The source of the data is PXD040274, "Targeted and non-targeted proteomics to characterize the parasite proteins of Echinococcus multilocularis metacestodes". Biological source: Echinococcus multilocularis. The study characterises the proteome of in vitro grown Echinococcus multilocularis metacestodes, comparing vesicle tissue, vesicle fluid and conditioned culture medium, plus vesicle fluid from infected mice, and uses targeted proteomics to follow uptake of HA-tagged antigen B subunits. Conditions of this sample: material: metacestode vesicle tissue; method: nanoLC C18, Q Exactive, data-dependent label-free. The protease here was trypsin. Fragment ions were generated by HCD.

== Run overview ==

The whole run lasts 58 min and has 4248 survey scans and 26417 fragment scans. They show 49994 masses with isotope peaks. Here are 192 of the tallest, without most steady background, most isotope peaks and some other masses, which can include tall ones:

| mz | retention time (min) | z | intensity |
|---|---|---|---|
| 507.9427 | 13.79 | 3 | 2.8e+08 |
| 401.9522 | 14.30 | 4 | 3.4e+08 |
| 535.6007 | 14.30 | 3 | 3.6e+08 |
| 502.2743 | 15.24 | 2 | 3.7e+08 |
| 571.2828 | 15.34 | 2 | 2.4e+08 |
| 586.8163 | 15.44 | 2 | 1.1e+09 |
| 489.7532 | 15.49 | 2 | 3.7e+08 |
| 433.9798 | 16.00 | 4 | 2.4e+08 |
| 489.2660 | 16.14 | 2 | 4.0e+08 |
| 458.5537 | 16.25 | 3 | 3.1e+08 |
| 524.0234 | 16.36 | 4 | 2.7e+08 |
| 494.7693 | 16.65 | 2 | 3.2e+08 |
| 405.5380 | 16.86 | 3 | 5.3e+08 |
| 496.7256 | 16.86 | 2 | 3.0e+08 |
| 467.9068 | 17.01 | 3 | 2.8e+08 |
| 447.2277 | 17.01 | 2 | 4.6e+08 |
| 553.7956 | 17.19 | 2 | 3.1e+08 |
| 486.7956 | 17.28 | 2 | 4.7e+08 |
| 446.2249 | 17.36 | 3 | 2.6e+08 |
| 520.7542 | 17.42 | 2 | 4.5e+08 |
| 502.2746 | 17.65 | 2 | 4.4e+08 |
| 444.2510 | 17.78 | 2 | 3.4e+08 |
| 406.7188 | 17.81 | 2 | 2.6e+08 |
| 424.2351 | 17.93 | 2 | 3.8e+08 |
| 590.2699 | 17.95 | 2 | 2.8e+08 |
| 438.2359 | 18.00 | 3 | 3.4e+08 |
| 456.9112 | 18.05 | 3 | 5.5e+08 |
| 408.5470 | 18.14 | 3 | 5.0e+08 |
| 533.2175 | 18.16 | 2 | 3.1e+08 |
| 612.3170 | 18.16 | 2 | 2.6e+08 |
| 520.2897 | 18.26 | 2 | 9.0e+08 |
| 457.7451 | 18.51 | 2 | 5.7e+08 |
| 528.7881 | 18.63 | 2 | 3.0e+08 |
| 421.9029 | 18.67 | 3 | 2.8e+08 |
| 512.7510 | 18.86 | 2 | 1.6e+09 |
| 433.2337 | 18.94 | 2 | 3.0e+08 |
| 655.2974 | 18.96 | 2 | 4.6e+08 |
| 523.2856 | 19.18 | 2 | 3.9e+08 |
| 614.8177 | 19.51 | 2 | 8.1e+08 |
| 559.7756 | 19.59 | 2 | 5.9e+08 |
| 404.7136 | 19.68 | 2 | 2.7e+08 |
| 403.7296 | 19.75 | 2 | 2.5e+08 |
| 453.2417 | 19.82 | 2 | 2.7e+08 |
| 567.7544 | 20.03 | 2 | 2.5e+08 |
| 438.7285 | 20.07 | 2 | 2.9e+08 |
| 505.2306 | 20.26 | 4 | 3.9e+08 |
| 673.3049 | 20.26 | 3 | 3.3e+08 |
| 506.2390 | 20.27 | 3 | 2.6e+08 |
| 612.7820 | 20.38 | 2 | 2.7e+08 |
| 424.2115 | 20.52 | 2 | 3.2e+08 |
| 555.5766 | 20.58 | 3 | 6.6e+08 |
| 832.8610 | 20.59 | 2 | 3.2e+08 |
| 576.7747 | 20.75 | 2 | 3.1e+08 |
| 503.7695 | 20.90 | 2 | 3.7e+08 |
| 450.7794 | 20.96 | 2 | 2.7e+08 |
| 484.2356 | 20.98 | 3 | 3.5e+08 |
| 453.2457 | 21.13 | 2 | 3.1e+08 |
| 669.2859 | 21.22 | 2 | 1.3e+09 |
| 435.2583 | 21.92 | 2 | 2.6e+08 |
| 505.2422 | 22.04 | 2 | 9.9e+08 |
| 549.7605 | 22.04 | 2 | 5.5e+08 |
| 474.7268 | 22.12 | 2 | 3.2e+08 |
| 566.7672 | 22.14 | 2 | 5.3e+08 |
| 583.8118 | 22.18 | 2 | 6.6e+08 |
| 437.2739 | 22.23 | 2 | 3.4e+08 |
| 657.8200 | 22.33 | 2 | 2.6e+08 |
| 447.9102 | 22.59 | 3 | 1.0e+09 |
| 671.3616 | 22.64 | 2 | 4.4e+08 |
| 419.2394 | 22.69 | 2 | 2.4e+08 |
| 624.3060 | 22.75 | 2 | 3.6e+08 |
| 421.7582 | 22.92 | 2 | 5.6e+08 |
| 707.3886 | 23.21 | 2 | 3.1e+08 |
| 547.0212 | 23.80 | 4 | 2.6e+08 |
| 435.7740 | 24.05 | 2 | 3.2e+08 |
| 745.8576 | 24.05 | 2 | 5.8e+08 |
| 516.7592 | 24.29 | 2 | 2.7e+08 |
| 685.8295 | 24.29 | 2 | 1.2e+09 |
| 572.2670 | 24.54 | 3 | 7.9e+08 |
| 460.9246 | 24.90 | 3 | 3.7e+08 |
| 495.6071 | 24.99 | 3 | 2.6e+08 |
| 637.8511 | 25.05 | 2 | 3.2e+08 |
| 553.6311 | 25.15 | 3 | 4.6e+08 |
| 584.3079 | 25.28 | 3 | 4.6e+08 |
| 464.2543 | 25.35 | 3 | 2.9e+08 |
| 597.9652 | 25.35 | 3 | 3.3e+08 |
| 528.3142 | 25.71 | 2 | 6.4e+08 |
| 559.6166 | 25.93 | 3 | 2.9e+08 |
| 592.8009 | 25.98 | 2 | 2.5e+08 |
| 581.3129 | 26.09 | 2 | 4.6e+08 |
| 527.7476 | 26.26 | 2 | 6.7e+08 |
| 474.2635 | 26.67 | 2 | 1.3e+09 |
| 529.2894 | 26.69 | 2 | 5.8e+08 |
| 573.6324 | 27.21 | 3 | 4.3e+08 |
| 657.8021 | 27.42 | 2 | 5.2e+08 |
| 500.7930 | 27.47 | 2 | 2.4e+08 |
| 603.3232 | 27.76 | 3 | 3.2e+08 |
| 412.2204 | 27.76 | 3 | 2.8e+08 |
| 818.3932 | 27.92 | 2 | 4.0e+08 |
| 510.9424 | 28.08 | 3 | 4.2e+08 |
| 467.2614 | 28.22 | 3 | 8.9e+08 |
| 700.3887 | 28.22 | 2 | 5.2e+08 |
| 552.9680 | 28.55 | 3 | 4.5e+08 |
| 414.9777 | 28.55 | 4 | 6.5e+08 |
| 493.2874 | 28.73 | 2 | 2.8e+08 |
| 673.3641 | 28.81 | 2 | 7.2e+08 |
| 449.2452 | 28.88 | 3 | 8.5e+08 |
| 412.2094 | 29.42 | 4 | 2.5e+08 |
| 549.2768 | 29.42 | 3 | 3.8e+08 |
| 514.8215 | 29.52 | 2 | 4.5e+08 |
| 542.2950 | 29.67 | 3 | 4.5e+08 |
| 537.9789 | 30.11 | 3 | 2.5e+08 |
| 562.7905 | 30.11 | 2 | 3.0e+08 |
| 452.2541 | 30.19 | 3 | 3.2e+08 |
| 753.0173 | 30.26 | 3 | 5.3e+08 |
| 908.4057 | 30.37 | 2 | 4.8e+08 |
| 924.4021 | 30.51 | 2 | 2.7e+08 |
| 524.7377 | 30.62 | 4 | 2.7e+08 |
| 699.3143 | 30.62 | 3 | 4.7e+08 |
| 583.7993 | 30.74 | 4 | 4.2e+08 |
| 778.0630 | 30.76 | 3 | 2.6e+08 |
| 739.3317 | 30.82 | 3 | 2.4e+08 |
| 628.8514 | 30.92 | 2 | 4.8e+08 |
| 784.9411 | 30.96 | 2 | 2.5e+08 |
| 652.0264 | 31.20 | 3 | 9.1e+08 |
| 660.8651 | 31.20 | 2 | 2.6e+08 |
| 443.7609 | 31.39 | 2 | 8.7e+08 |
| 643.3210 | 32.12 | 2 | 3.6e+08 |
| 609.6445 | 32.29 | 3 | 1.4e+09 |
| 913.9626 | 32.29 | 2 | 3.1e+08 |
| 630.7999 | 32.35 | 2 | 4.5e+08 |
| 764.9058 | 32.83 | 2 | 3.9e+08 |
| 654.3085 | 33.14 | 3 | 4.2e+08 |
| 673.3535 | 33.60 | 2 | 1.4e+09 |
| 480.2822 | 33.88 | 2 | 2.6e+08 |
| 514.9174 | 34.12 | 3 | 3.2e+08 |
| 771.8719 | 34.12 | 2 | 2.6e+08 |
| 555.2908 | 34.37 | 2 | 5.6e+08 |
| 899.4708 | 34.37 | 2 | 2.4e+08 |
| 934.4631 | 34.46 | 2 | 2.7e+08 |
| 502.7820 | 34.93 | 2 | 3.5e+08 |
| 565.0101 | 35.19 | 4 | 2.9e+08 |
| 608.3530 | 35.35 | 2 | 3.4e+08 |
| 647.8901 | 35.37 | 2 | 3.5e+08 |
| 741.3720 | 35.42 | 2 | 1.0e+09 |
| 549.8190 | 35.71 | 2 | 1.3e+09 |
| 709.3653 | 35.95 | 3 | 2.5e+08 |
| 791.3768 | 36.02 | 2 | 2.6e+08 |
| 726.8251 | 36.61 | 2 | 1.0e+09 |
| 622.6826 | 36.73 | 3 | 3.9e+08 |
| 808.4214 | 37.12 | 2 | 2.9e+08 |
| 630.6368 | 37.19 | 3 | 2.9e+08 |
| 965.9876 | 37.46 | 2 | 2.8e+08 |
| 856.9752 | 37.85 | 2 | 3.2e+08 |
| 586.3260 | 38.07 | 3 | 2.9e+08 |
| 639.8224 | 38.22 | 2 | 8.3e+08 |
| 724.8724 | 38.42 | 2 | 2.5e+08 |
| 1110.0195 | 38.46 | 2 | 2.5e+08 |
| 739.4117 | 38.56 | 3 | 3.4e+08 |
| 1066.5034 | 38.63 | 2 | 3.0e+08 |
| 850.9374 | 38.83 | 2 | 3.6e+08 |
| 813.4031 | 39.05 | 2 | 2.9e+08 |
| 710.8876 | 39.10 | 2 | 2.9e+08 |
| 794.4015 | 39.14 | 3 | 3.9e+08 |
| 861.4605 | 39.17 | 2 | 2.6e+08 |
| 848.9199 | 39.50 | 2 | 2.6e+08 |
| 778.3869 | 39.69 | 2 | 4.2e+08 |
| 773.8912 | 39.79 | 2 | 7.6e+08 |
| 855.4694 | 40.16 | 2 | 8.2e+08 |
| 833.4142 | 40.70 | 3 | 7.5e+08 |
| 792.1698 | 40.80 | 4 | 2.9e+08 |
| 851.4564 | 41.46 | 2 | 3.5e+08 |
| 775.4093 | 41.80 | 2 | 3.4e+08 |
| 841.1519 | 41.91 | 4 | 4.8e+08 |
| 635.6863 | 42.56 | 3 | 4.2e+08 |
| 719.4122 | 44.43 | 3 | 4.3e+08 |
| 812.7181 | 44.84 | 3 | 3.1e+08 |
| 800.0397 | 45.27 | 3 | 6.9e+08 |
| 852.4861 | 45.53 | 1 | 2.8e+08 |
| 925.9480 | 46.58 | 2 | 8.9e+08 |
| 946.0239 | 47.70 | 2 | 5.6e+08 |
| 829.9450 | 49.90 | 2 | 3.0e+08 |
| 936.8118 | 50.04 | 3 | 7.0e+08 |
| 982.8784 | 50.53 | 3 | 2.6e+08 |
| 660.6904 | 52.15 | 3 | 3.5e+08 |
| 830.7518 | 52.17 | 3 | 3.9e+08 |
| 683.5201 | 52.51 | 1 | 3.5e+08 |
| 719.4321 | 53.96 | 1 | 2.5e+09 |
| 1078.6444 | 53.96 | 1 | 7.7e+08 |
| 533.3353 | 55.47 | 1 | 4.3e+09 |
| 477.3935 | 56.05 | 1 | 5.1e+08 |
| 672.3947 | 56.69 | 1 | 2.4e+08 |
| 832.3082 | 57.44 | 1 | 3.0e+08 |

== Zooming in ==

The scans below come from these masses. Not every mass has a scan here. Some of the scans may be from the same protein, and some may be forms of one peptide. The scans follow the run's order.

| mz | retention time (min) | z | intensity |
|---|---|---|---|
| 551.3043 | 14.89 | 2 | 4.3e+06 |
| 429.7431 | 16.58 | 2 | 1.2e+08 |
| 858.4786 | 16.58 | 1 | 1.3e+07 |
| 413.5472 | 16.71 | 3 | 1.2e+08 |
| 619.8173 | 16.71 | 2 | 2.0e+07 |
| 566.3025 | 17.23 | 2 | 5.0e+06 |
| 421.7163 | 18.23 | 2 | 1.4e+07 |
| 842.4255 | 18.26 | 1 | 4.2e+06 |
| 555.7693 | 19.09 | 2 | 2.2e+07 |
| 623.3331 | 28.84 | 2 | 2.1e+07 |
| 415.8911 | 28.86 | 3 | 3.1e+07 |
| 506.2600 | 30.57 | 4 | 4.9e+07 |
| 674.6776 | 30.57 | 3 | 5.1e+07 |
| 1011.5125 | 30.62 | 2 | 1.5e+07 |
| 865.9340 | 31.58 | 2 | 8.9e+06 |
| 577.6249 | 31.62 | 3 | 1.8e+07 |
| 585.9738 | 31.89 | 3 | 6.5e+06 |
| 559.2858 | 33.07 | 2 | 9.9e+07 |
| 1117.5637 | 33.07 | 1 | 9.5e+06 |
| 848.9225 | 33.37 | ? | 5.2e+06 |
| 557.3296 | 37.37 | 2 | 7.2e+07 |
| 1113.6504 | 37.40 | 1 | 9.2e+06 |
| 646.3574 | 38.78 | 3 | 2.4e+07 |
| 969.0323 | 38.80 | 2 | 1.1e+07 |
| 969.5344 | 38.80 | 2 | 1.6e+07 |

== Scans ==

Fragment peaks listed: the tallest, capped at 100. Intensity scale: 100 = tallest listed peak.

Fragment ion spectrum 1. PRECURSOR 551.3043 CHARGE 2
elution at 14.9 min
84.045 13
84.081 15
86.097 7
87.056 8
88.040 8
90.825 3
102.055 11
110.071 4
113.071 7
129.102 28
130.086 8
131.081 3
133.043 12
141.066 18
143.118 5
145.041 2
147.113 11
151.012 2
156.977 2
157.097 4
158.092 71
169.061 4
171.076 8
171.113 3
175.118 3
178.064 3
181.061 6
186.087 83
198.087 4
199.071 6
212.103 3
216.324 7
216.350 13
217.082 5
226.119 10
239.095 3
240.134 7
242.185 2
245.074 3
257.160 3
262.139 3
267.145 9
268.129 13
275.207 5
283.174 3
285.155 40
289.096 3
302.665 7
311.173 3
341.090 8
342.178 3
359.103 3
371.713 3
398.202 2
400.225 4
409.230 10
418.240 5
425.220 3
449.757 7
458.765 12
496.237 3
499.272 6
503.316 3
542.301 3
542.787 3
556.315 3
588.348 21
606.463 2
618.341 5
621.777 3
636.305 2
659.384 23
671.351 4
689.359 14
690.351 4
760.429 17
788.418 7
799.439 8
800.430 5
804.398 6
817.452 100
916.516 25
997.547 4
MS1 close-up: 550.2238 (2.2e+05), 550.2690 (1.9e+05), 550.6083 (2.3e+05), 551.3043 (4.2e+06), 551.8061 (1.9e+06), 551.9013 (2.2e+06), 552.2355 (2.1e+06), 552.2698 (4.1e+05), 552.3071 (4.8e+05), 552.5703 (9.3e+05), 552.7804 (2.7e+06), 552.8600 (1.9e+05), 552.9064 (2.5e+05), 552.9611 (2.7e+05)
Peptide: NAVGTAGIRDK
Match confidence: firm
From: Protein disulfide-isomerase (EmuJ_001022300, A0A068YGS7)
Annotated peaks:
* 84.08 = imm. K-NH3
* 86.10 = imm. L/I
* 87.06 = a1
* 88.04 = imm. D
* 129.10 = y1-H2O
* 130.09 = y1-NH3
* 143.12 = int. AV-CO
* 147.11 = y1
* 157.10 = int. VG
* 158.09 = a2
* 169.06 = b2-NH3
* 171.11 = int. AV
* 186.09 = b2
* 257.16 = a3
* 262.14 = y2
* 267.15 = b3-H2O
* 268.13 = b3-NH3
* 285.16 = b3
* 342.18 = b4
* 371.71 = y7-H2O^2
* 409.23 = y8^2
* 418.24 = y3
* 449.76 = y9-H2O^2
* 458.77 = y9^2
* 542.30 = precursor-H2O^2
* 542.79 = precursor-NH3^2
* 588.35 = y5
* 659.38 = y6
* 760.43 = y7
* 799.44 = y8-H2O
* 800.43 = y8-NH3
* 817.45 = y8
* 916.52 = y9

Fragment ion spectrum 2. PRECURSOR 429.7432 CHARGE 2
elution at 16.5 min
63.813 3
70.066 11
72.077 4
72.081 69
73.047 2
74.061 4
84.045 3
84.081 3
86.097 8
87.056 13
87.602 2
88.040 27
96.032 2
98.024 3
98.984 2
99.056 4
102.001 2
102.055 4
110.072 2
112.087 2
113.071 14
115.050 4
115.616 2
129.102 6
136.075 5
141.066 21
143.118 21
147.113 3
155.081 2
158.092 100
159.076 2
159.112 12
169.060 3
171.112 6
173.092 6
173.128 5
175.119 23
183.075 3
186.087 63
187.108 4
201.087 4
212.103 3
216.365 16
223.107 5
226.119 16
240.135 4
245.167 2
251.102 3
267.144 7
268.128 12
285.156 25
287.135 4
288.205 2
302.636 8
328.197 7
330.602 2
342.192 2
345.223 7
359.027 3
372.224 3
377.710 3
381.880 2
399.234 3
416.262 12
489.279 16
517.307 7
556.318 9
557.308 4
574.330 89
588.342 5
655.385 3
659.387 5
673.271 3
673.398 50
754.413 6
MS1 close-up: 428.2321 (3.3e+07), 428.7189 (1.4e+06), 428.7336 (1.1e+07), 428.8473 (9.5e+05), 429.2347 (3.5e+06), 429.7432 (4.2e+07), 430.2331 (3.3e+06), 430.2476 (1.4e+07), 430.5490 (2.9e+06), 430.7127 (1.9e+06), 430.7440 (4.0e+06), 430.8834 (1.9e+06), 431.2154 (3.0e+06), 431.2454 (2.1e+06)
Against scan 1, this peptide measures about 243.12 Da lighter. Shared peaks include that scan's b2 and b3. Moved by the same mass: scan 1's y3 to 175.12 (y1 here), y5 to 345.22 (y3 here), y6 to 416.26 (y4 here), y7 to 517.31 (y5 here), y8 to 574.33 (y6 here).
Peptide: NAVGTAGIR
Match confidence: firm
From: Protein disulfide-isomerase (EmuJ_001022300, A0A068YGS7)
Annotated peaks:
* 72.08 = imm. V
* 74.06 = imm. T
* 86.10 = imm. L/I
* 87.06 = a1
* 112.09 = imm. R-NH3
* 141.07 = int. GT-H2O
* 143.12 = int. AV-CO
* 155.08 = int. TA-H2O
* 158.09 = a2
* 159.08 = int. GT
* 169.06 = b2-NH3
* 171.11 = int. AV
* 173.09 = int. TA
* 175.12 = y1
* 186.09 = b2
* 267.14 = b3-H2O
* 268.13 = b3-NH3
* 285.16 = b3
* 287.14 = int. GTAG
* 288.21 = y2
* 328.20 = y3-NH3
* 345.22 = y3
* 399.23 = y4-NH3
* 416.26 = y4
* 517.31 = y5
* 556.32 = y6-H2O
* 557.31 = y6-NH3
* 574.33 = y6
* 655.39 = y7-H2O
* 673.40 = y7

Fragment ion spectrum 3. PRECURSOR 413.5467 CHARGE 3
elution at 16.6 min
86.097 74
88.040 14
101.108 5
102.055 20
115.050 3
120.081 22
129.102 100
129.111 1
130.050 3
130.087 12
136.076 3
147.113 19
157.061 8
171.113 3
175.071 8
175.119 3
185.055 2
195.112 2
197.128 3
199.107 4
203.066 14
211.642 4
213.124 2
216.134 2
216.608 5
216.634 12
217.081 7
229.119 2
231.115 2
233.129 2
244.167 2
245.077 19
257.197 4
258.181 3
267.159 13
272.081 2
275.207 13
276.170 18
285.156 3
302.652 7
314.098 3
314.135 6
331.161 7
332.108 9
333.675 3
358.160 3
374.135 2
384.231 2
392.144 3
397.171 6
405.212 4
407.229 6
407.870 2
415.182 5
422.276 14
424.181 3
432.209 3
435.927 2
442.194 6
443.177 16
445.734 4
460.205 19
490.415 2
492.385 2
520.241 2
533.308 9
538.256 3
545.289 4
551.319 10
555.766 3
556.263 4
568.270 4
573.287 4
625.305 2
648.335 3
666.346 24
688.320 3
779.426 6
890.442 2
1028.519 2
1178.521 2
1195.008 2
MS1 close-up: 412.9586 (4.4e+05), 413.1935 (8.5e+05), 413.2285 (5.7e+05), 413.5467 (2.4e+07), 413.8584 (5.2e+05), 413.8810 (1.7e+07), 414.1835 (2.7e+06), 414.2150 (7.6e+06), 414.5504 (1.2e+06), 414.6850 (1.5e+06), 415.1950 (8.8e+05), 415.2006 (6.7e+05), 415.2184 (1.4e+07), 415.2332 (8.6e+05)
Peptide: KSDEIDEFKK
Match confidence: firm
From: Protein disulfide-isomerase (EmuJ_001022300, A0A068YGS7)
Annotated peaks:
* 86.10 = imm. L/I
* 88.04 = imm. D
* 101.11 = a1
* 102.06 = imm. E
* 120.08 = imm. F
* 129.10 = y1-H2O
* 130.09 = y1-NH3
* 147.11 = y1
* 175.07 = int. SD-CO
* 185.06 = int. SD-H2O
* 199.11 = b2-NH3
* 203.07 = int. SD
* 211.64 = y3^2
* 216.13 = b2
* 217.08 = int. DE-CO
* 229.12 = int. ID
* 245.08 = int. DE
* 257.20 = y2-H2O
* 258.18 = y2-NH3
* 267.16 = y4-H2O^2
* 275.21 = y2
* 276.17 = int. FK
* 314.10 = int. SDE-H2O
* 314.14 = b3-NH3
* 331.16 = b3
* 332.11 = int. SDE
* 333.68 = y5^2
* 358.16 = int. DEI
* 374.14 = int. DEF-H2O
* 392.14 = int. DEF
* 405.21 = int. EFK
* 407.87 = precursor-NH3^3
* 422.28 = y3
* 432.21 = a4
* 442.19 = b4-H2O
* 443.18 = b4-NH3
* 445.73 = y7-H2O^2
* 460.21 = b4
* 520.24 = int. DEFK
* 533.31 = y4-H2O
* 538.26 = b9-NH3^2
* 545.29 = a5
* 551.32 = y4
* 555.77 = y9^2
* 556.26 = b5-NH3
* 573.29 = b5
* 648.34 = y5-H2O
* 666.35 = y5
* 688.32 = b6
* 779.43 = y6

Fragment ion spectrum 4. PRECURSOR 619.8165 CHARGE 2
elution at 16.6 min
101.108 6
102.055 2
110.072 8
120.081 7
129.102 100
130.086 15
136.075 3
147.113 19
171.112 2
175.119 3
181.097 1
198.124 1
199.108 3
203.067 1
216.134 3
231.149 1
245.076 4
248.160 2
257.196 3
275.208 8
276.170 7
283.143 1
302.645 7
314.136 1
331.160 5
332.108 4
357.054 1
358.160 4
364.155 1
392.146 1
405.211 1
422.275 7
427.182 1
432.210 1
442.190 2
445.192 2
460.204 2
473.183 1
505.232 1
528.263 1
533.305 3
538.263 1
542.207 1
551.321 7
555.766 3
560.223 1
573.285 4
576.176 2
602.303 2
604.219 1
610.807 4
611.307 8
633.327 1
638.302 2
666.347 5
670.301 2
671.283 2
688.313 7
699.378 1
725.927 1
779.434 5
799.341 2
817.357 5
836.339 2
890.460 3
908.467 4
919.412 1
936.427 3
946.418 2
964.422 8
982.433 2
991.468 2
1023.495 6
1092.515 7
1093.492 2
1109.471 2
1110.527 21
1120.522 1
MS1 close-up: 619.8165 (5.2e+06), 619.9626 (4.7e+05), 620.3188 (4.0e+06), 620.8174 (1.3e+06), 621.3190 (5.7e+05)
Same neutral mass as scan 3, in a different charge state and at about the same time. Shared peaks include that scan's b6, y1, y2, y3, y4, y5, y6 and y9^2.
Peptide: KSDEIDEFKK
Match confidence: firm
From: Protein disulfide-isomerase (EmuJ_001022300, A0A068YGS7)
Annotated peaks:
* 101.11 = a1
* 102.06 = imm. E
* 120.08 = imm. F
* 129.10 = y1-H2O
* 130.09 = y1-NH3
* 147.11 = y1
* 198.12 = b2-H2O
* 199.11 = b2-NH3
* 203.07 = int. SD
* 216.13 = b2
* 245.08 = int. DE
* 257.20 = y2-H2O
* 275.21 = y2
* 276.17 = int. FK
* 314.14 = b3-NH3
* 331.16 = b3
* 332.11 = int. SDE
* 358.16 = int. DEI
* 392.15 = int. DEF
* 405.21 = int. EFK
* 422.28 = y3
* 432.21 = a4
* 442.19 = b4-H2O
* 445.19 = int. SDEI
* 460.20 = b4
* 473.18 = int. DEID
* 533.31 = y4-H2O
* 551.32 = y4
* 555.77 = y9^2
* 573.29 = b5
* 610.81 = precursor-H2O^2
* 611.31 = precursor-NH3^2
* 666.35 = y5
* 670.30 = b6-H2O
* 671.28 = b6-NH3
* 688.31 = b6
* 779.43 = y6
* 799.34 = b7-H2O
* 817.36 = b7
* 890.46 = y7-H2O
* 908.47 = y7
* 936.43 = a8
* 946.42 = b8-H2O
* 964.42 = b8
* 1023.50 = y8
* 1092.52 = b9
* 1093.49 = y9-NH3
* 1110.53 = y9

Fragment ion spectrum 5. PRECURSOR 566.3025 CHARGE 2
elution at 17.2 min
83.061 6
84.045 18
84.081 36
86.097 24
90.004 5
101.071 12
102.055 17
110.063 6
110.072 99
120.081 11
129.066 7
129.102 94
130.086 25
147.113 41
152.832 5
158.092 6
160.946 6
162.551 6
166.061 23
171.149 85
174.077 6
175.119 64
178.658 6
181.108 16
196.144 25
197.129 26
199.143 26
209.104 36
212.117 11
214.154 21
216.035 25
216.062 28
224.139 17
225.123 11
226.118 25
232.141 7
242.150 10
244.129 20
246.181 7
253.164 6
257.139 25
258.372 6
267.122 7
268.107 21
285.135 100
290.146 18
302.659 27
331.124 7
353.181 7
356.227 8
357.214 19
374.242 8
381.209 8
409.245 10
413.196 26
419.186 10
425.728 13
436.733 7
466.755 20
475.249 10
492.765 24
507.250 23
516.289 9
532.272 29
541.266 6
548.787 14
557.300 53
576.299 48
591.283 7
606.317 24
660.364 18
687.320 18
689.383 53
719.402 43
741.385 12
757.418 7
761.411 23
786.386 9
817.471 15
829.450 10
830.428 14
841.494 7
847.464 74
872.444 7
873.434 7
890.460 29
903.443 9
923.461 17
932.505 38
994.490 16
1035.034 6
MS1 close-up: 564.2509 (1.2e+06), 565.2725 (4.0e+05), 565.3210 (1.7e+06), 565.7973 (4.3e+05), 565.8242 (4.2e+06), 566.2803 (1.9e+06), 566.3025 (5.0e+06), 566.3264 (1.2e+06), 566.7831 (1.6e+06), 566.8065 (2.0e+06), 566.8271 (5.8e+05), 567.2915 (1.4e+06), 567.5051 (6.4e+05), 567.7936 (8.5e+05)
Peptide: QLETKLEDR
Match confidence: firm
From: Protein disulfide-isomerase (EmuJ_001022300, A0A068YGS7)
Annotated peaks:
* 84.05 = imm. E-H2O
* 84.08 = imm. K-NH3
* 86.10 = imm. L/I
* 101.07 = a1
* 102.06 = imm. E
* 158.09 = y1-NH3
* 175.12 = y1
* 214.15 = a2
* 224.14 = b2-H2O
* 225.12 = b2-NH3
* 242.15 = b2
* 290.15 = y2
* 353.18 = b3-H2O
* 357.21 = b6^2
* 381.21 = y6^2
* 419.19 = y3
* 436.73 = y7-H2O^2
* 532.27 = y4
* 557.30 = precursor-H2O^2
* 660.36 = y5
* 761.41 = y6
* 872.44 = y7-H2O
* 873.43 = y7-NH3
* 890.46 = y7
Likely also present: VVDKLSDQVK, 2+, precursor 565.82. Ions: y1 147.11, b2 199.14, y2 246.18, y3 374.24, y5 576.30, y6 689.38, y7 817.47, y8 932.51

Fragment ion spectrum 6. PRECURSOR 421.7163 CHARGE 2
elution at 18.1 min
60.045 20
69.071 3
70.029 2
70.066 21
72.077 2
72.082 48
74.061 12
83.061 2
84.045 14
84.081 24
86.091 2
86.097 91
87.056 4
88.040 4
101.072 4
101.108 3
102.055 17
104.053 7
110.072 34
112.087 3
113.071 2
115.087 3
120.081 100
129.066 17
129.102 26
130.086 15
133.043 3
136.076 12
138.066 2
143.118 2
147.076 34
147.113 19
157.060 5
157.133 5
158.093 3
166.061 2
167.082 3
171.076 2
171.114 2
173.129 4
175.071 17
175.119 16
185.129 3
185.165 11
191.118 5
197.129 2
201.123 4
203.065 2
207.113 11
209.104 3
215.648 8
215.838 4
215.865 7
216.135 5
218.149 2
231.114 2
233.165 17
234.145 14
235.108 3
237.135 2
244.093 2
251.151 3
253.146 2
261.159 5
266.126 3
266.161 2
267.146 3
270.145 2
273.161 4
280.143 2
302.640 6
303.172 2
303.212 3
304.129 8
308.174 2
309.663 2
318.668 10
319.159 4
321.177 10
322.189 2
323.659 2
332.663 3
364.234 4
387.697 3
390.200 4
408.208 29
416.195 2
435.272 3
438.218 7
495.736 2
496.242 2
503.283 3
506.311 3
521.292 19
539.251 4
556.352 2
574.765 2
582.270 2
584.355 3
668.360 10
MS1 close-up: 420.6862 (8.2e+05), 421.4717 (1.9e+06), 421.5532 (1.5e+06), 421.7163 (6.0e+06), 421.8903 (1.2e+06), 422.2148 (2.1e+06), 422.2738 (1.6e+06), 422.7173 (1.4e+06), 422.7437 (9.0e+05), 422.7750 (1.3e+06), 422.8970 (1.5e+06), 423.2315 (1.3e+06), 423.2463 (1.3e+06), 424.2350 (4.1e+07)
Peptide: SSFLSSSK
Match confidence: firm
From: Protein disulfide-isomerase (EmuJ_001022300, A0A068YGS7)
Annotated peaks:
* 60.05 = a1
* 84.08 = imm. K-NH3
* 86.10 = imm. L/I
* 101.11 = imm. K
* 120.08 = imm. F
* 129.10 = y1-H2O
* 130.09 = y1-NH3
* 147.08 = a2
* 147.11 = y1
* 157.06 = b2-H2O
* 173.13 = int. LS-CO
* 175.07 = b2
* 201.12 = int. LS
* 207.11 = int. SF-CO
* 216.14 = y2-H2O
* 233.17 = int. FL-CO
* 234.15 = y2
* 235.11 = int. SF
* 261.16 = int. FL
* 304.13 = b3-H2O
* 321.18 = y3
* 390.20 = y4-H2O
* 408.21 = y4
* 503.28 = y5-H2O
* 521.29 = y5
* 668.36 = y6

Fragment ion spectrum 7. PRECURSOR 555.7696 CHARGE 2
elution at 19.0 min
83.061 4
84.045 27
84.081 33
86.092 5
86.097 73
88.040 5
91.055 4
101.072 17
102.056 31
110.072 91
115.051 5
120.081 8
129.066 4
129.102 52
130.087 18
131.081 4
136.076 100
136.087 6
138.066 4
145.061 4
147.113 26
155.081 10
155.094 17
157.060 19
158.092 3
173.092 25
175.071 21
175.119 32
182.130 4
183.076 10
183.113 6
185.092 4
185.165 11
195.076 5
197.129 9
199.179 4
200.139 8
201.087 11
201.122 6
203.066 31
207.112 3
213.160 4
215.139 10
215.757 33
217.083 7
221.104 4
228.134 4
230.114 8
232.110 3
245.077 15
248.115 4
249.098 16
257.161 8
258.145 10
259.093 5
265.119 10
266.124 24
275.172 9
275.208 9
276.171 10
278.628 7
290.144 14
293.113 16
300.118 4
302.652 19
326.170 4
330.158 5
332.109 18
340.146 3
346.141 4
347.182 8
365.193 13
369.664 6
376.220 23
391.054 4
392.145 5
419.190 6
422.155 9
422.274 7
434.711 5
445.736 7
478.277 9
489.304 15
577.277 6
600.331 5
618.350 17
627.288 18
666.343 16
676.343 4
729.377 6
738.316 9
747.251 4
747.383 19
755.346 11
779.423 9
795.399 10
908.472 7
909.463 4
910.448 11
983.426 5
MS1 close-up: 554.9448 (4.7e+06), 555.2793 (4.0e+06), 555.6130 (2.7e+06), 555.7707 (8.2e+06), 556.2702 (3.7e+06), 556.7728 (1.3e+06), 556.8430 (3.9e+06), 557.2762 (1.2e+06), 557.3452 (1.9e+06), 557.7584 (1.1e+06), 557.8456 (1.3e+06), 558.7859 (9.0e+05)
Peptide: EAYEEITQK
Match confidence: good
From: Annexin (EmuJ_000243600, A0A087W1V1)
Annotated peaks:
* 84.05 = imm. E-H2O
* 84.08 = imm. K-NH3
* 86.10 = imm. L/I
* 101.07 = imm. Q
* 102.06 = a1
* 129.10 = y1-H2O
* 130.09 = y1-NH3
* 136.08 = imm. Y
* 147.11 = y1
* 173.09 = a2
* 183.08 = b2-H2O
* 201.09 = b2
* 257.16 = y2-H2O
* 258.15 = y2-NH3
* 275.17 = y2
* 346.14 = b3-H2O
* 365.19 = y6-H2O^2
* 376.22 = y3
* 422.16 = int. YEE
* 489.30 = y4
* 600.33 = y5-H2O
* 618.35 = y5
* 729.38 = y6-H2O
* 747.38 = y6
* 910.45 = y7
Likely also present: SDEIDEFKK, 2+, precursor 555.77. Ions: b2 203.07, y2 275.21, b3 332.11, y3 422.27, y5 666.34, y7 908.47

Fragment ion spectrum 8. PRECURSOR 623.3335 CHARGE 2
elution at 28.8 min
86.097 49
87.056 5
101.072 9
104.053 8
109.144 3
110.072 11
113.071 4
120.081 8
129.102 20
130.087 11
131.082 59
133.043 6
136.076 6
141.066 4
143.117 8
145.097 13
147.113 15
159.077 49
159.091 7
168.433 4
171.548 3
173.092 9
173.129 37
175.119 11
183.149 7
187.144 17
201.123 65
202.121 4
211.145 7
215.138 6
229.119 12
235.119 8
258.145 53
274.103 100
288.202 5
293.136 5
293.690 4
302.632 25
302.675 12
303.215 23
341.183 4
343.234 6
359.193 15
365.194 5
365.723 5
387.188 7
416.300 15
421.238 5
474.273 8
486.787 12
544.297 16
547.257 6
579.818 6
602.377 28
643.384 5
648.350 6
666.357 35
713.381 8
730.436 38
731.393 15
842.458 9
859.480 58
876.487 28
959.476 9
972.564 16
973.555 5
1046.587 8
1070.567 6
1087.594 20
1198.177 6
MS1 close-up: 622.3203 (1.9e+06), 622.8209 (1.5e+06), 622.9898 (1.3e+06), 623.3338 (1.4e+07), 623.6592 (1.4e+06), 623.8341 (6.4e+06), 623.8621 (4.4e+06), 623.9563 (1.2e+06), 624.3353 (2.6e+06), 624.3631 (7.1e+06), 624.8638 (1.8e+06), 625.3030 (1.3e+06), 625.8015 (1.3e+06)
Peptide: SADIEQWIRK
Match confidence: firm
From: Protein disulfide-isomerase (EmuJ_001022300, A0A068YGS7)
Annotated peaks:
* 86.10 = imm. L/I
* 101.07 = imm. Q
* 129.10 = y1-H2O
* 130.09 = y1-NH3
* 131.08 = a2
* 141.07 = b2-H2O
* 147.11 = y1
* 159.08 = b2
* 159.09 = imm. W
* 201.12 = int. DI-CO
* 229.12 = int. DI
* 274.10 = b3
* 303.22 = y2
* 359.19 = a4
* 365.72 = y5^2
* 387.19 = b4
* 416.30 = y3
* 421.24 = y6-H2O^2
* 486.79 = y7^2
* 544.30 = y8^2
* 579.82 = y9^2
* 602.38 = y4
* 730.44 = y5
* 842.46 = y6-NH3
* 859.48 = y6
* 972.56 = y7
* 1070.57 = y8-NH3
* 1087.59 = y8

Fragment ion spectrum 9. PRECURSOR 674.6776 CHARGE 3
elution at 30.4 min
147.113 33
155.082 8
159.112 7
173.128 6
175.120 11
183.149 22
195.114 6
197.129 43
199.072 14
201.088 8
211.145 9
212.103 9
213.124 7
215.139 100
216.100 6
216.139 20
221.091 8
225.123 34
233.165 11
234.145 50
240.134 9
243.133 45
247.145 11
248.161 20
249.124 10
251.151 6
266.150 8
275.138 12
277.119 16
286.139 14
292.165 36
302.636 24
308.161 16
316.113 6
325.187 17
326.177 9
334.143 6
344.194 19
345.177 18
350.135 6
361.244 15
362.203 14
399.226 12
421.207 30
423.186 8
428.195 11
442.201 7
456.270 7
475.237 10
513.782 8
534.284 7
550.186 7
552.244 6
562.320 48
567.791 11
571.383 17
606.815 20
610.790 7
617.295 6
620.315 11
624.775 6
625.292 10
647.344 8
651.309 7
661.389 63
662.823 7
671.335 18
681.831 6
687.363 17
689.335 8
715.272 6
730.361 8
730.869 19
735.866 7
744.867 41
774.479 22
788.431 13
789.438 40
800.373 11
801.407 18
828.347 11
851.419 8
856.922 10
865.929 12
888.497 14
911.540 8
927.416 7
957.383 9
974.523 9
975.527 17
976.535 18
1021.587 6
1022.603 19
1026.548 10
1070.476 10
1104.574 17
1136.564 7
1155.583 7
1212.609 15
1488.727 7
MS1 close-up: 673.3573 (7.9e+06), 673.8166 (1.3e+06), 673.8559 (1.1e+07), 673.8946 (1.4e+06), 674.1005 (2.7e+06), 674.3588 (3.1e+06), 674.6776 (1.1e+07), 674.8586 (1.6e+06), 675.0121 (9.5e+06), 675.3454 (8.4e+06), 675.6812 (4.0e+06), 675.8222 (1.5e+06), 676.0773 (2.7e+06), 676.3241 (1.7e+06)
Peptide: YKELFEGEDHIVSLQSK
Match confidence: firm
From: Protein disulfide-isomerase (EmuJ_001022300, A0A068YGS7)
Annotated peaks:
* 147.11 = y1
* 234.15 = y2
* 275.14 = b2-NH3
* 292.17 = b2
* 316.11 = int. EGE
* 344.19 = y3-H2O
* 345.18 = y3-NH3
* 362.20 = y3
* 421.21 = b3
* 456.27 = y8^2
* 513.78 = y9^2
* 534.28 = b4
* 562.32 = y5
* 606.82 = y11^2
* 624.78 = b10^2
* 661.39 = y6
* 662.82 = y12-NH3^2
* 671.34 = y12^2
* 730.87 = b12^2
* 735.87 = y13-H2O^2
* 744.87 = y13^2
* 774.48 = y7
* 801.41 = y14^2
* 856.92 = y15-H2O^2
* 865.93 = y15^2
* 911.54 = y8
* 1026.55 = y9
* 1155.58 = y10
* 1212.61 = y11
* 1488.73 = y13

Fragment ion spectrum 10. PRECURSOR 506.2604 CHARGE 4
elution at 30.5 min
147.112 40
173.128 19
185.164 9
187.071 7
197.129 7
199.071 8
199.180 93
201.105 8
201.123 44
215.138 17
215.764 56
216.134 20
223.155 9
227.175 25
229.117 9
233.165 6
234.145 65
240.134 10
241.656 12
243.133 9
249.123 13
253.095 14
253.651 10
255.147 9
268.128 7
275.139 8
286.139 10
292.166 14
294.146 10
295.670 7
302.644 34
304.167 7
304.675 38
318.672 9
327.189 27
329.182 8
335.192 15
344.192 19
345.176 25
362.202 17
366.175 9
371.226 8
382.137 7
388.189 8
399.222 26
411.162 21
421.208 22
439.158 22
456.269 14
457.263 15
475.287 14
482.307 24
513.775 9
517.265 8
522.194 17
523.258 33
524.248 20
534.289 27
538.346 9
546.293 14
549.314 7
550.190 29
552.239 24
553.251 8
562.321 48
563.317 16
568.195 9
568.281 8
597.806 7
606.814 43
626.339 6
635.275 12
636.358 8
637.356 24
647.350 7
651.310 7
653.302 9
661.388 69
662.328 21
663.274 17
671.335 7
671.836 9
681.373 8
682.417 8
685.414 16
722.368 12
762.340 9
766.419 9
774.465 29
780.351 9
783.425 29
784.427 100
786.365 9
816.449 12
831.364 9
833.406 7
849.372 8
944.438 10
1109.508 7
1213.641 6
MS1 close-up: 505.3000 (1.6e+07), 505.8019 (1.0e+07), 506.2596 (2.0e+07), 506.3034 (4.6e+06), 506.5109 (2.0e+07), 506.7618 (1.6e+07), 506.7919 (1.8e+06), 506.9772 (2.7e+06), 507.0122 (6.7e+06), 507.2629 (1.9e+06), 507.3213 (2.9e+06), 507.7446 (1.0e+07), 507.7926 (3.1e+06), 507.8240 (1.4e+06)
The same neutral mass as scan 9, at another charge and at about the same time. The peaks in common include scan 9's y2, y3, y5, y6, y7, y8^2, y11^2 and y12^2.
Peptide: YKELFEGEDHIVSLQSK
Match confidence: firm
From: Protein disulfide-isomerase (EmuJ_001022300, A0A068YGS7)
Annotated peaks:
* 147.11 = y1
* 216.13 = y2-H2O
* 234.15 = y2
* 275.14 = b2-NH3
* 292.17 = b2
* 329.18 = int. SLQ
* 344.19 = y3-H2O
* 345.18 = y3-NH3
* 362.20 = y3
* 366.18 = int. DHI
* 371.23 = int. KEL
* 382.14 = int. EDH
* 421.21 = b3
* 439.16 = int. GEDH
* 456.27 = y8^2
* 475.29 = y4
* 517.27 = b4-NH3
* 534.29 = b4
* 562.32 = y5
* 597.81 = y11-H2O^2
* 606.81 = y11^2
* 661.39 = y6
* 662.33 = y12-H2O^2
* 671.34 = y12^2
* 671.84 = y12^2 isotope
* 774.47 = y7

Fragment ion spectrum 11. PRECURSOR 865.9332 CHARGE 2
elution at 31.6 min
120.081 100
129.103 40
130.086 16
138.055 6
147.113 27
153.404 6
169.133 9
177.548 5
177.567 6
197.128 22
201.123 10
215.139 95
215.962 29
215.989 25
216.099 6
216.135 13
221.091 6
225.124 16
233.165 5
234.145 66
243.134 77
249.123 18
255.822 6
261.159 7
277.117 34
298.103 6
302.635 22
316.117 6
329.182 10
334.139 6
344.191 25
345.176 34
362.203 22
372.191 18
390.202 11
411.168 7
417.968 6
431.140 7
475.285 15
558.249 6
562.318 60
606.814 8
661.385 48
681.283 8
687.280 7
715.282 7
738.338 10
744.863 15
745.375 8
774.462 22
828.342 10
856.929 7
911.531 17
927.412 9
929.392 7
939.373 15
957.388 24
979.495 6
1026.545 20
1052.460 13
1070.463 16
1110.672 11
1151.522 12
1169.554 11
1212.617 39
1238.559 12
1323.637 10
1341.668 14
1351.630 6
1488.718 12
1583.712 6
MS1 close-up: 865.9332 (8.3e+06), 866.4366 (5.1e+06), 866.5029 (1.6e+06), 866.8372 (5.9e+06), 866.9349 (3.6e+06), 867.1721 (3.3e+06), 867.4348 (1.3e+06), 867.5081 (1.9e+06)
Relative to scan 9, this peptide measures about 291.16 Da lighter. Shared peaks include scan 9's y6, y7, y8, y9, y11, y11^2, y13 and y13^2.
Peptide: ELFEGEDHIVSLQSK
Match confidence: firm
From: Protein disulfide-isomerase (EmuJ_001022300, A0A068YGS7)
Annotated peaks:
* 120.08 = imm. F
* 129.10 = y1-H2O
* 130.09 = y1-NH3
* 147.11 = y1
* 201.12 = int. SL
* 215.14 = a2
* 216.10 = int. QS
* 216.14 = y2-H2O
* 225.12 = b2-H2O
* 233.17 = int. LF-CO
* 234.15 = y2
* 243.13 = b2
* 249.12 = int. FE-CO
* 261.16 = int. LF
* 277.12 = int. FE
* 329.18 = int. SLQ
* 334.14 = int. FEG
* 344.19 = y3-H2O
* 345.18 = y3-NH3
* 362.20 = y3
* 372.19 = b3-H2O
* 390.20 = b3
* 431.14 = int. EGED
* 475.29 = y4
* 558.25 = b5-H2O
* 562.32 = y5
* 606.81 = y11^2
* 661.39 = y6
* 744.86 = y13^2
* 774.46 = y7
* 856.93 = precursor-H2O^2
* 911.53 = y8
* 929.39 = a8
* 939.37 = b8-H2O
* 957.39 = b8
* 1026.55 = y9
* 1052.46 = b9-H2O
* 1070.46 = b9
* 1151.52 = b10-H2O
* 1169.55 = b10
* 1212.62 = y11
* 1238.56 = b11-H2O
* 1323.64 = y12-H2O
* 1341.67 = y12
* 1351.63 = b12-H2O
* 1488.72 = y13

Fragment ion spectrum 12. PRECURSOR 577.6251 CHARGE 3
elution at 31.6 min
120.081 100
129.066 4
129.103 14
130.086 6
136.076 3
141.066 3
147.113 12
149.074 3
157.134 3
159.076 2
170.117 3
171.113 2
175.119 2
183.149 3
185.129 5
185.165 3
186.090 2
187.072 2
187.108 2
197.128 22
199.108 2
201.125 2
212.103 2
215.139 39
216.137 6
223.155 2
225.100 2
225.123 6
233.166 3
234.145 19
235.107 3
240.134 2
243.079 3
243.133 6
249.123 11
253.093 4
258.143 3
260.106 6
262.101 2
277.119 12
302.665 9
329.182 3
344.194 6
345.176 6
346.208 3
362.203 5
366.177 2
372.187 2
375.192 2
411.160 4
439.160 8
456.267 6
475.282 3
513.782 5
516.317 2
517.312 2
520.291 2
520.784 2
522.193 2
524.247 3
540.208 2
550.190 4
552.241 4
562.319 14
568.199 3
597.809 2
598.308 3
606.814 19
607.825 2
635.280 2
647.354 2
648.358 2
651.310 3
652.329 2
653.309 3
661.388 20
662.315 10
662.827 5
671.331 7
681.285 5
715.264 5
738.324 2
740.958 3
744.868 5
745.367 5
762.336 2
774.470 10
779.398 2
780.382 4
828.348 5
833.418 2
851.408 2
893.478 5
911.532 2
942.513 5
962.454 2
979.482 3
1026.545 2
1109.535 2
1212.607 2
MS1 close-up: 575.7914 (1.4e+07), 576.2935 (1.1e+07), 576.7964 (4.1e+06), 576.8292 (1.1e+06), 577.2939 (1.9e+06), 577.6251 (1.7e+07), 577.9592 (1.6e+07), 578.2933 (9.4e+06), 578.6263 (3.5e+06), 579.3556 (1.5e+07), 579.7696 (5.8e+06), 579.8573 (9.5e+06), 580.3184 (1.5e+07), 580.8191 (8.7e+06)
Same neutral mass as scan 11, at another charge and at about the same time. Shared peaks include that scan's y4, y5, y6, y7, y8, y9, y11^2 and y13^2.
Peptide: ELFEGEDHIVSLQSK
Match confidence: firm
From: Protein disulfide-isomerase (EmuJ_001022300, A0A068YGS7)
Annotated peaks:
* 120.08 = imm. F
* 129.10 = y1-H2O
* 130.09 = y1-NH3
* 147.11 = y1
* 159.08 = int. EG-CO
* 187.07 = int. EG
* 187.11 = int. VS
* 201.13 = int. SL
* 215.14 = a2
* 216.14 = y2-H2O
* 225.10 = int. DH-CO
* 225.12 = b2-H2O
* 234.15 = y2
* 243.13 = b2
* 249.12 = int. FE-CO
* 253.09 = int. DH
* 277.12 = int. FE
* 329.18 = int. SLQ
* 344.19 = y3-H2O
* 345.18 = y3-NH3
* 362.20 = y3
* 366.18 = int. DHI
* 372.19 = b3-H2O
* 456.27 = y8^2
* 475.28 = y4
* 513.78 = y9^2
* 562.32 = y5
* 597.81 = y11-H2O^2
* 598.31 = y11-H2O^2 isotope
* 606.81 = y11^2
* 661.39 = y6
* 662.83 = y12-NH3^2
* 671.33 = y12^2
* 744.87 = y13^2
* 745.37 = y13^2 isotope
* 774.47 = y7
* 911.53 = y8
* 1026.55 = y9

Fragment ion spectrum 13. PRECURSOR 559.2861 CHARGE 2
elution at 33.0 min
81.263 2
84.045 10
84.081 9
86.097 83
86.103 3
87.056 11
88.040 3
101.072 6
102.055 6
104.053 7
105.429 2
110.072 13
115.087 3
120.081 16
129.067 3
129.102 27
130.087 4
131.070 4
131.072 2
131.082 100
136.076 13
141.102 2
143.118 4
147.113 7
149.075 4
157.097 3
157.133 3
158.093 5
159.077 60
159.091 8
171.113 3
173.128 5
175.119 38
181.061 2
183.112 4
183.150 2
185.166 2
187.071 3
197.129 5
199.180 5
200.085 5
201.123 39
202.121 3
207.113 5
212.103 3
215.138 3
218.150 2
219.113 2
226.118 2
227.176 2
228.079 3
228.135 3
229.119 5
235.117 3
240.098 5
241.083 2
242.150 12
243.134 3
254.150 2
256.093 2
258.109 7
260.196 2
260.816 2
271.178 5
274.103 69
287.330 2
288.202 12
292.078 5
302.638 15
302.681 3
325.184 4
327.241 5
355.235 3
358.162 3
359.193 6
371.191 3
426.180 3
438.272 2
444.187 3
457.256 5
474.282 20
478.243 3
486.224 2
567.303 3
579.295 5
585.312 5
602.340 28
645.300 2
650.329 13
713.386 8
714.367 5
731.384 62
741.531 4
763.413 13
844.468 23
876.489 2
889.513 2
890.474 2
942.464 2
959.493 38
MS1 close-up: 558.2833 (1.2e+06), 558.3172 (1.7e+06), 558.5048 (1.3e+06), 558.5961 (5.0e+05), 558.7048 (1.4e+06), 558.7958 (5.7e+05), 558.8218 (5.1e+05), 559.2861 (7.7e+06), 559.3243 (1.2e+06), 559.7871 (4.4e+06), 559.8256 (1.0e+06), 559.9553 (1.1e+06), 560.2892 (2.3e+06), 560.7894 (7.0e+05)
Against scan 8, this peptide measures about 128.09 Da lighter. Recurring here: scan 8's b2 and b3. Moved by the same mass: scan 8's y2 to 175.12 (y1 here), y3 to 288.20 (y2 here), y4 to 474.28 (y3 here), y5 to 602.34 (y4 here), y6 to 731.38 (y5 here).
Peptide: SADIEQWIR
Match confidence: firm
From: Protein disulfide-isomerase (EmuJ_001022300, A0A068YGS7)
Annotated peaks:
* 84.05 = imm. E-H2O
* 86.10 = imm. L/I
* 88.04 = imm. D
* 101.07 = imm. Q
* 102.06 = imm. E
* 131.08 = a2
* 158.09 = y1-NH3
* 159.08 = b2
* 159.09 = imm. W
* 175.12 = y1
* 187.07 = int. AD
* 201.12 = int. DI-CO
* 215.14 = int. IE-CO
* 229.12 = int. DI
* 240.10 = int. EQ-H2O
* 243.13 = int. IE
* 256.09 = b3-H2O
* 258.11 = int. EQ
* 271.18 = y2-NH3
* 274.10 = b3
* 288.20 = y2
* 358.16 = int. DIE
* 371.19 = int. IEQ
* 426.18 = int. EQW-H2O
* 444.19 = int. EQW
* 457.26 = y3-NH3
* 474.28 = y3
* 585.31 = y4-NH3
* 602.34 = y4
* 731.38 = y5
* 844.47 = y6
* 942.46 = y7-NH3
* 959.49 = y7
Likely also present: AGLILATMATR, 2+, precursor 559.32. Ions: b2 129.07, b3 242.15, b4 355.24, y4 478.24, y5 579.30, y6 650.33, y7 763.41

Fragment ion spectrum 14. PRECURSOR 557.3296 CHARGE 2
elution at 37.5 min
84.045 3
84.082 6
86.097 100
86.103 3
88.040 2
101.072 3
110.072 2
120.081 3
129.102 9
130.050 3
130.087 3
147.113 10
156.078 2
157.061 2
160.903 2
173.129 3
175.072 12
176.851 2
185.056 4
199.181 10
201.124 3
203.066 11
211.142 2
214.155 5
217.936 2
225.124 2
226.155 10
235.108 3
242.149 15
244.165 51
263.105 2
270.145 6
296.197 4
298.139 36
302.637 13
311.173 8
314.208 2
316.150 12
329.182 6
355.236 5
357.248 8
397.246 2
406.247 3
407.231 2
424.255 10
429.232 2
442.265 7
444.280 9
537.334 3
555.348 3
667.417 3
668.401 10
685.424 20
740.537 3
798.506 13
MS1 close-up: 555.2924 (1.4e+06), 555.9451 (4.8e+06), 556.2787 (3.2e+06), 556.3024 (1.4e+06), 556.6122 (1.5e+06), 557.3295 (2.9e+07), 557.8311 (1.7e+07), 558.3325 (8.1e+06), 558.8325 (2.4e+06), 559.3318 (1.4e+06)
Peptide: DSLIQLSLPK
Match confidence: firm
From: Protein disulfide-isomerase (EmuJ_001022300, A0A068YGS7)
Annotated peaks:
* 84.05 = imm. Q-NH3
* 84.08 = imm. K-NH3
* 86.10 = imm. L/I
* 88.04 = a1
* 101.07 = imm. Q
* 129.10 = y1-H2O
* 130.09 = y1-NH3
* 147.11 = y1
* 173.13 = int. SL-CO
* 175.07 = a2
* 185.06 = b2-H2O
* 201.12 = int. SL
* 203.07 = b2
* 211.14 = int. LP
* 214.16 = int. IQ-CO
* 226.16 = y2-H2O
* 242.15 = int. IQ
* 244.17 = y2
* 296.20 = int. SLI-H2O
* 298.14 = b3-H2O
* 311.17 = int. QLS-H2O
* 314.21 = int. SLI
* 316.15 = b3
* 329.18 = int. QLS
* 355.24 = int. LIQ
* 357.25 = y3
* 429.23 = b4
* 442.27 = int. SLIQ
* 444.28 = y4
* 667.42 = y6-H2O
* 668.40 = y6-NH3
* 685.42 = y6
* 798.51 = y7

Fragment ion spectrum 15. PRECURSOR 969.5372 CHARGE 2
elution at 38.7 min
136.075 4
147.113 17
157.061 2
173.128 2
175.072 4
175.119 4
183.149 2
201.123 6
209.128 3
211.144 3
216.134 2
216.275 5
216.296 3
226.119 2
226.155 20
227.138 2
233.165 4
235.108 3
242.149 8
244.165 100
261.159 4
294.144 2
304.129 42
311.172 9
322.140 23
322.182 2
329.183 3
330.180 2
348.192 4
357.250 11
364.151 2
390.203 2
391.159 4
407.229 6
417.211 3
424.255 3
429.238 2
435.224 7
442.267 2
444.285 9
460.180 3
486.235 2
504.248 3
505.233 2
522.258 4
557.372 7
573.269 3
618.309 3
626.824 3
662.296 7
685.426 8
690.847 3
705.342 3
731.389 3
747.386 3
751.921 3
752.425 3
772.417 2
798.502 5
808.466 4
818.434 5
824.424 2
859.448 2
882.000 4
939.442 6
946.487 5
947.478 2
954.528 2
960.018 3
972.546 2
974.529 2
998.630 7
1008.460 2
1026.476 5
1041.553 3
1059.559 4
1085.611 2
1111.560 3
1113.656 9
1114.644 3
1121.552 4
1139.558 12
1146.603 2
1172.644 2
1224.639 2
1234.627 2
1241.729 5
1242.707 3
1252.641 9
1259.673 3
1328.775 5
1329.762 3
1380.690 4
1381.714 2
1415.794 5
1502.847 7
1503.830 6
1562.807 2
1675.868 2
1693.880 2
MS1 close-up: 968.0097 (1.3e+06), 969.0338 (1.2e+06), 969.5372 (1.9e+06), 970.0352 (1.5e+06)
Peptide: SSFLSSSKDSLIQLSLPK as its M+1 isotope
Match confidence: firm
From: Protein disulfide-isomerase (EmuJ_001022300, A0A068YGS7)
Annotated peaks:
* 147.11 = y1
* 157.06 = b2-H2O
* 173.13 = int. LS-CO
* 175.07 = b2
* 183.15 = int. LP-CO
* 201.12 = int. LS
* 211.14 = int. LP
* 216.13 = int. SK
* 226.16 = y2-H2O
* 227.14 = y2-NH3
* 233.17 = int. FL-CO
* 235.11 = int. SF
* 242.15 = int. IQ
* 244.17 = y2
* 261.16 = int. FL
* 294.14 = a3
* 304.13 = b3-H2O
* 311.17 = int. QLS-H2O
* 322.14 = b3
* 329.18 = int. QLS
* 330.18 = int. SFL-H2O
* 348.19 = int. SFL
* 357.25 = y3
* 407.23 = a4
* 417.21 = b4-H2O
* 429.24 = int. DSLI
* 435.22 = b4
* 442.27 = int. SLIQ
* 444.29 = y4
* 504.25 = b5-H2O
* 505.23 = b10-NH3^2
* 522.26 = b5
* 557.37 = y5
* 618.31 = b12-NH3^2
* 626.82 = b12^2
* 685.43 = y6
* 690.85 = b13^2
* 747.39 = b14^2
* 751.92 = y14^2
* 752.43 = y14^2 isotope
* 798.50 = y7
* 808.47 = y15^2
* 824.42 = b8
* 882.00 = y16^2
* 939.44 = b9
* 960.02 = precursor-H2O^2
* 998.63 = y9
* 1008.46 = b10-H2O
* 1026.48 = b10
* 1111.56 = a11
* 1113.66 = y10
* 1121.55 = b11-H2O
* 1139.56 = b11
* 1224.64 = a12
* 1234.63 = b12-H2O
* 1241.73 = y11
* 1252.64 = b12
* 1328.78 = y12
* 1380.69 = b13
* 1415.79 = y13
* 1502.85 = y14
* 1562.81 = b15-H2O
* 1675.87 = b16-H2O
* 1693.88 = b16

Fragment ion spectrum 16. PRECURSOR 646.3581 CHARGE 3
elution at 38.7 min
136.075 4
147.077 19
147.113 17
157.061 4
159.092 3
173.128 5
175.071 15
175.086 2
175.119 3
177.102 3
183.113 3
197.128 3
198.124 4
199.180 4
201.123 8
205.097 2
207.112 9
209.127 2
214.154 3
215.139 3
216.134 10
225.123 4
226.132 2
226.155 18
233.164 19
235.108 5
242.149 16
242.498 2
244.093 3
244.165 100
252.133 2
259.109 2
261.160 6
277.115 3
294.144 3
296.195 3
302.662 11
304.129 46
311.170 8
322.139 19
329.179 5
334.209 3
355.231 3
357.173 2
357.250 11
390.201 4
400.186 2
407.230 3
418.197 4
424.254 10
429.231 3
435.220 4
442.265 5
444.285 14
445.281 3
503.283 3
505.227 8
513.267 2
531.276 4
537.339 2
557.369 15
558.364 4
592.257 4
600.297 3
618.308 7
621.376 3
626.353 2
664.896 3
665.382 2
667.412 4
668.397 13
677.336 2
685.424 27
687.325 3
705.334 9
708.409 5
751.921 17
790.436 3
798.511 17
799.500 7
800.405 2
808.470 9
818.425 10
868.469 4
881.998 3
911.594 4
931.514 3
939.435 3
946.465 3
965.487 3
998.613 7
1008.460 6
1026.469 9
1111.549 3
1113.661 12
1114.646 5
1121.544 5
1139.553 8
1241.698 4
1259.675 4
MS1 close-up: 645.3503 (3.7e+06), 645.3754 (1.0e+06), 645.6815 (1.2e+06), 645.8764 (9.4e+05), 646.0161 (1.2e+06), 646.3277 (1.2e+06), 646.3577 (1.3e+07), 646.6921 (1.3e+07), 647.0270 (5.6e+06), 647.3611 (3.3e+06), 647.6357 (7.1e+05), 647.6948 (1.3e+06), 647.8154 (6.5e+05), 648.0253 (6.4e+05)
Relative to scan 14, this peptide measures about 823.41 Da heavier. Shared peaks include scan 14's y1, y2, y3, y4, y6 and y7. Shifted by that mass: scan 14's b2 to 1026.47 (b10 here), b3 to 1139.55 (b11 here).
Peptide: SSFLSSSKDSLIQLSLPK
Match confidence: firm
From: Protein disulfide-isomerase (EmuJ_001022300, A0A068YGS7)
Annotated peaks:
* 147.08 = a2
* 147.11 = y1
* 157.06 = b2-H2O
* 173.13 = int. LS-CO
* 175.07 = b2
* 183.11 = int. LS-H2O
* 198.12 = int. SK-H2O
* 201.12 = int. LS
* 207.11 = int. SF-CO
* 214.15 = int. IQ-CO
* 216.13 = int. SK
* 226.16 = y2-H2O
* 233.16 = int. FL-CO
* 235.11 = int. SF
* 242.15 = int. IQ
* 244.17 = y2
* 261.16 = int. FL
* 294.14 = a3
* 304.13 = b3-H2O
* 311.17 = int. QLS-H2O
* 322.14 = b3
* 329.18 = int. QLS
* 334.21 = y6-H2O^2
* 355.23 = int. LIQ
* 357.25 = y3
* 390.20 = int. SSSK
* 407.23 = a4
* 429.23 = int. DSLI
* 435.22 = b4
* 442.27 = int. SLIQ
* 444.29 = y4
* 505.23 = b10-NH3^2
* 557.37 = y5
* 618.31 = b12-NH3^2
* 621.38 = y11^2
* 664.90 = y12^2
* 667.41 = y6-H2O
* 668.40 = y6-NH3
* 685.42 = y6
* 708.41 = y13^2
* 751.92 = y14^2
* 798.51 = y7
* 808.47 = y15^2
* 882.00 = y16^2
* 911.59 = y8
* 939.44 = b9
* 998.61 = y9
* 1008.46 = b10-H2O
* 1026.47 = b10
* 1113.66 = y10
* 1121.54 = b11-H2O
* 1139.55 = b11

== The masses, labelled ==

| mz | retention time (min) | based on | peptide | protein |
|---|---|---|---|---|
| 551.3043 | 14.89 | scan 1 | NAVGTAGIRDK | Protein disulfide-isomerase (A0A068YGS7) |
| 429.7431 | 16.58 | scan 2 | NAVGTAGIR | Protein disulfide-isomerase (A0A068YGS7) |
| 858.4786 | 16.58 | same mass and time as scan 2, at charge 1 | NAVGTAGIR | Protein disulfide-isomerase (A0A068YGS7) |
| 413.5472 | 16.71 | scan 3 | KSDEIDEFKK | Protein disulfide-isomerase (A0A068YGS7) |
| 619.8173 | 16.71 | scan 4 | KSDEIDEFKK | Protein disulfide-isomerase (A0A068YGS7) |
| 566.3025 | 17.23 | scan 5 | QLETKLEDR | Protein disulfide-isomerase (A0A068YGS7) |
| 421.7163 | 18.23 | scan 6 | SSFLSSSK | Protein disulfide-isomerase (A0A068YGS7) |
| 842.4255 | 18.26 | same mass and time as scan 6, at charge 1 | SSFLSSSK | Protein disulfide-isomerase (A0A068YGS7) |
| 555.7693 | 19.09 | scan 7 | EAYEEITQK | Annexin (A0A087W1V1) |
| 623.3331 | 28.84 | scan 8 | SADIEQWIRK | Protein disulfide-isomerase (A0A068YGS7) |
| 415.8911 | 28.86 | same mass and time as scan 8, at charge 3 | SADIEQWIRK | Protein disulfide-isomerase (A0A068YGS7) |
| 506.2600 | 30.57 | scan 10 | YKELFEGEDHIVSLQSK | Protein disulfide-isomerase (A0A068YGS7) |
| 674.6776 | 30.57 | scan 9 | YKELFEGEDHIVSLQSK | Protein disulfide-isomerase (A0A068YGS7) |
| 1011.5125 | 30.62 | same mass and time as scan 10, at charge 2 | YKELFEGEDHIVSLQSK | Protein disulfide-isomerase (A0A068YGS7) |
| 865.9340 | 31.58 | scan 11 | ELFEGEDHIVSLQSK | Protein disulfide-isomerase (A0A068YGS7) |
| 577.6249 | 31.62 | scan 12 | ELFEGEDHIVSLQSK | Protein disulfide-isomerase (A0A068YGS7) |
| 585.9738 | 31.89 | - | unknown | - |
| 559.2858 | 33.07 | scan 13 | SADIEQWIR | Protein disulfide-isomerase (A0A068YGS7) |
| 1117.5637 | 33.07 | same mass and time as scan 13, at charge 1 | SADIEQWIR | Protein disulfide-isomerase (A0A068YGS7) |
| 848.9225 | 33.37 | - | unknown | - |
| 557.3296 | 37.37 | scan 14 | DSLIQLSLPK | Protein disulfide-isomerase (A0A068YGS7) |
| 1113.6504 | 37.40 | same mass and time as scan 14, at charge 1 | DSLIQLSLPK | Protein disulfide-isomerase (A0A068YGS7) |
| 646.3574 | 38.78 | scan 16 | SSFLSSSKDSLIQLSLPK | Protein disulfide-isomerase (A0A068YGS7) |
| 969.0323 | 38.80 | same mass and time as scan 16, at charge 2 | SSFLSSSKDSLIQLSLPK | Protein disulfide-isomerase (A0A068YGS7) |
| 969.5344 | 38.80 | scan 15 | SSFLSSSKDSLIQLSLPK as its M+1 isotope | Protein disulfide-isomerase (A0A068YGS7) |

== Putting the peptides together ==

- Scans 1, 2, 3, 4, 5, 6, 8, 9, 10, 11, 12, 13, 14, 15 and 16: 11 peptides of Protein disulfide-isomerase (EmuJ_001022300, A0A068YGS7). These scans cover residues 372-398, 414-440 and 450-470 of its 716 residues.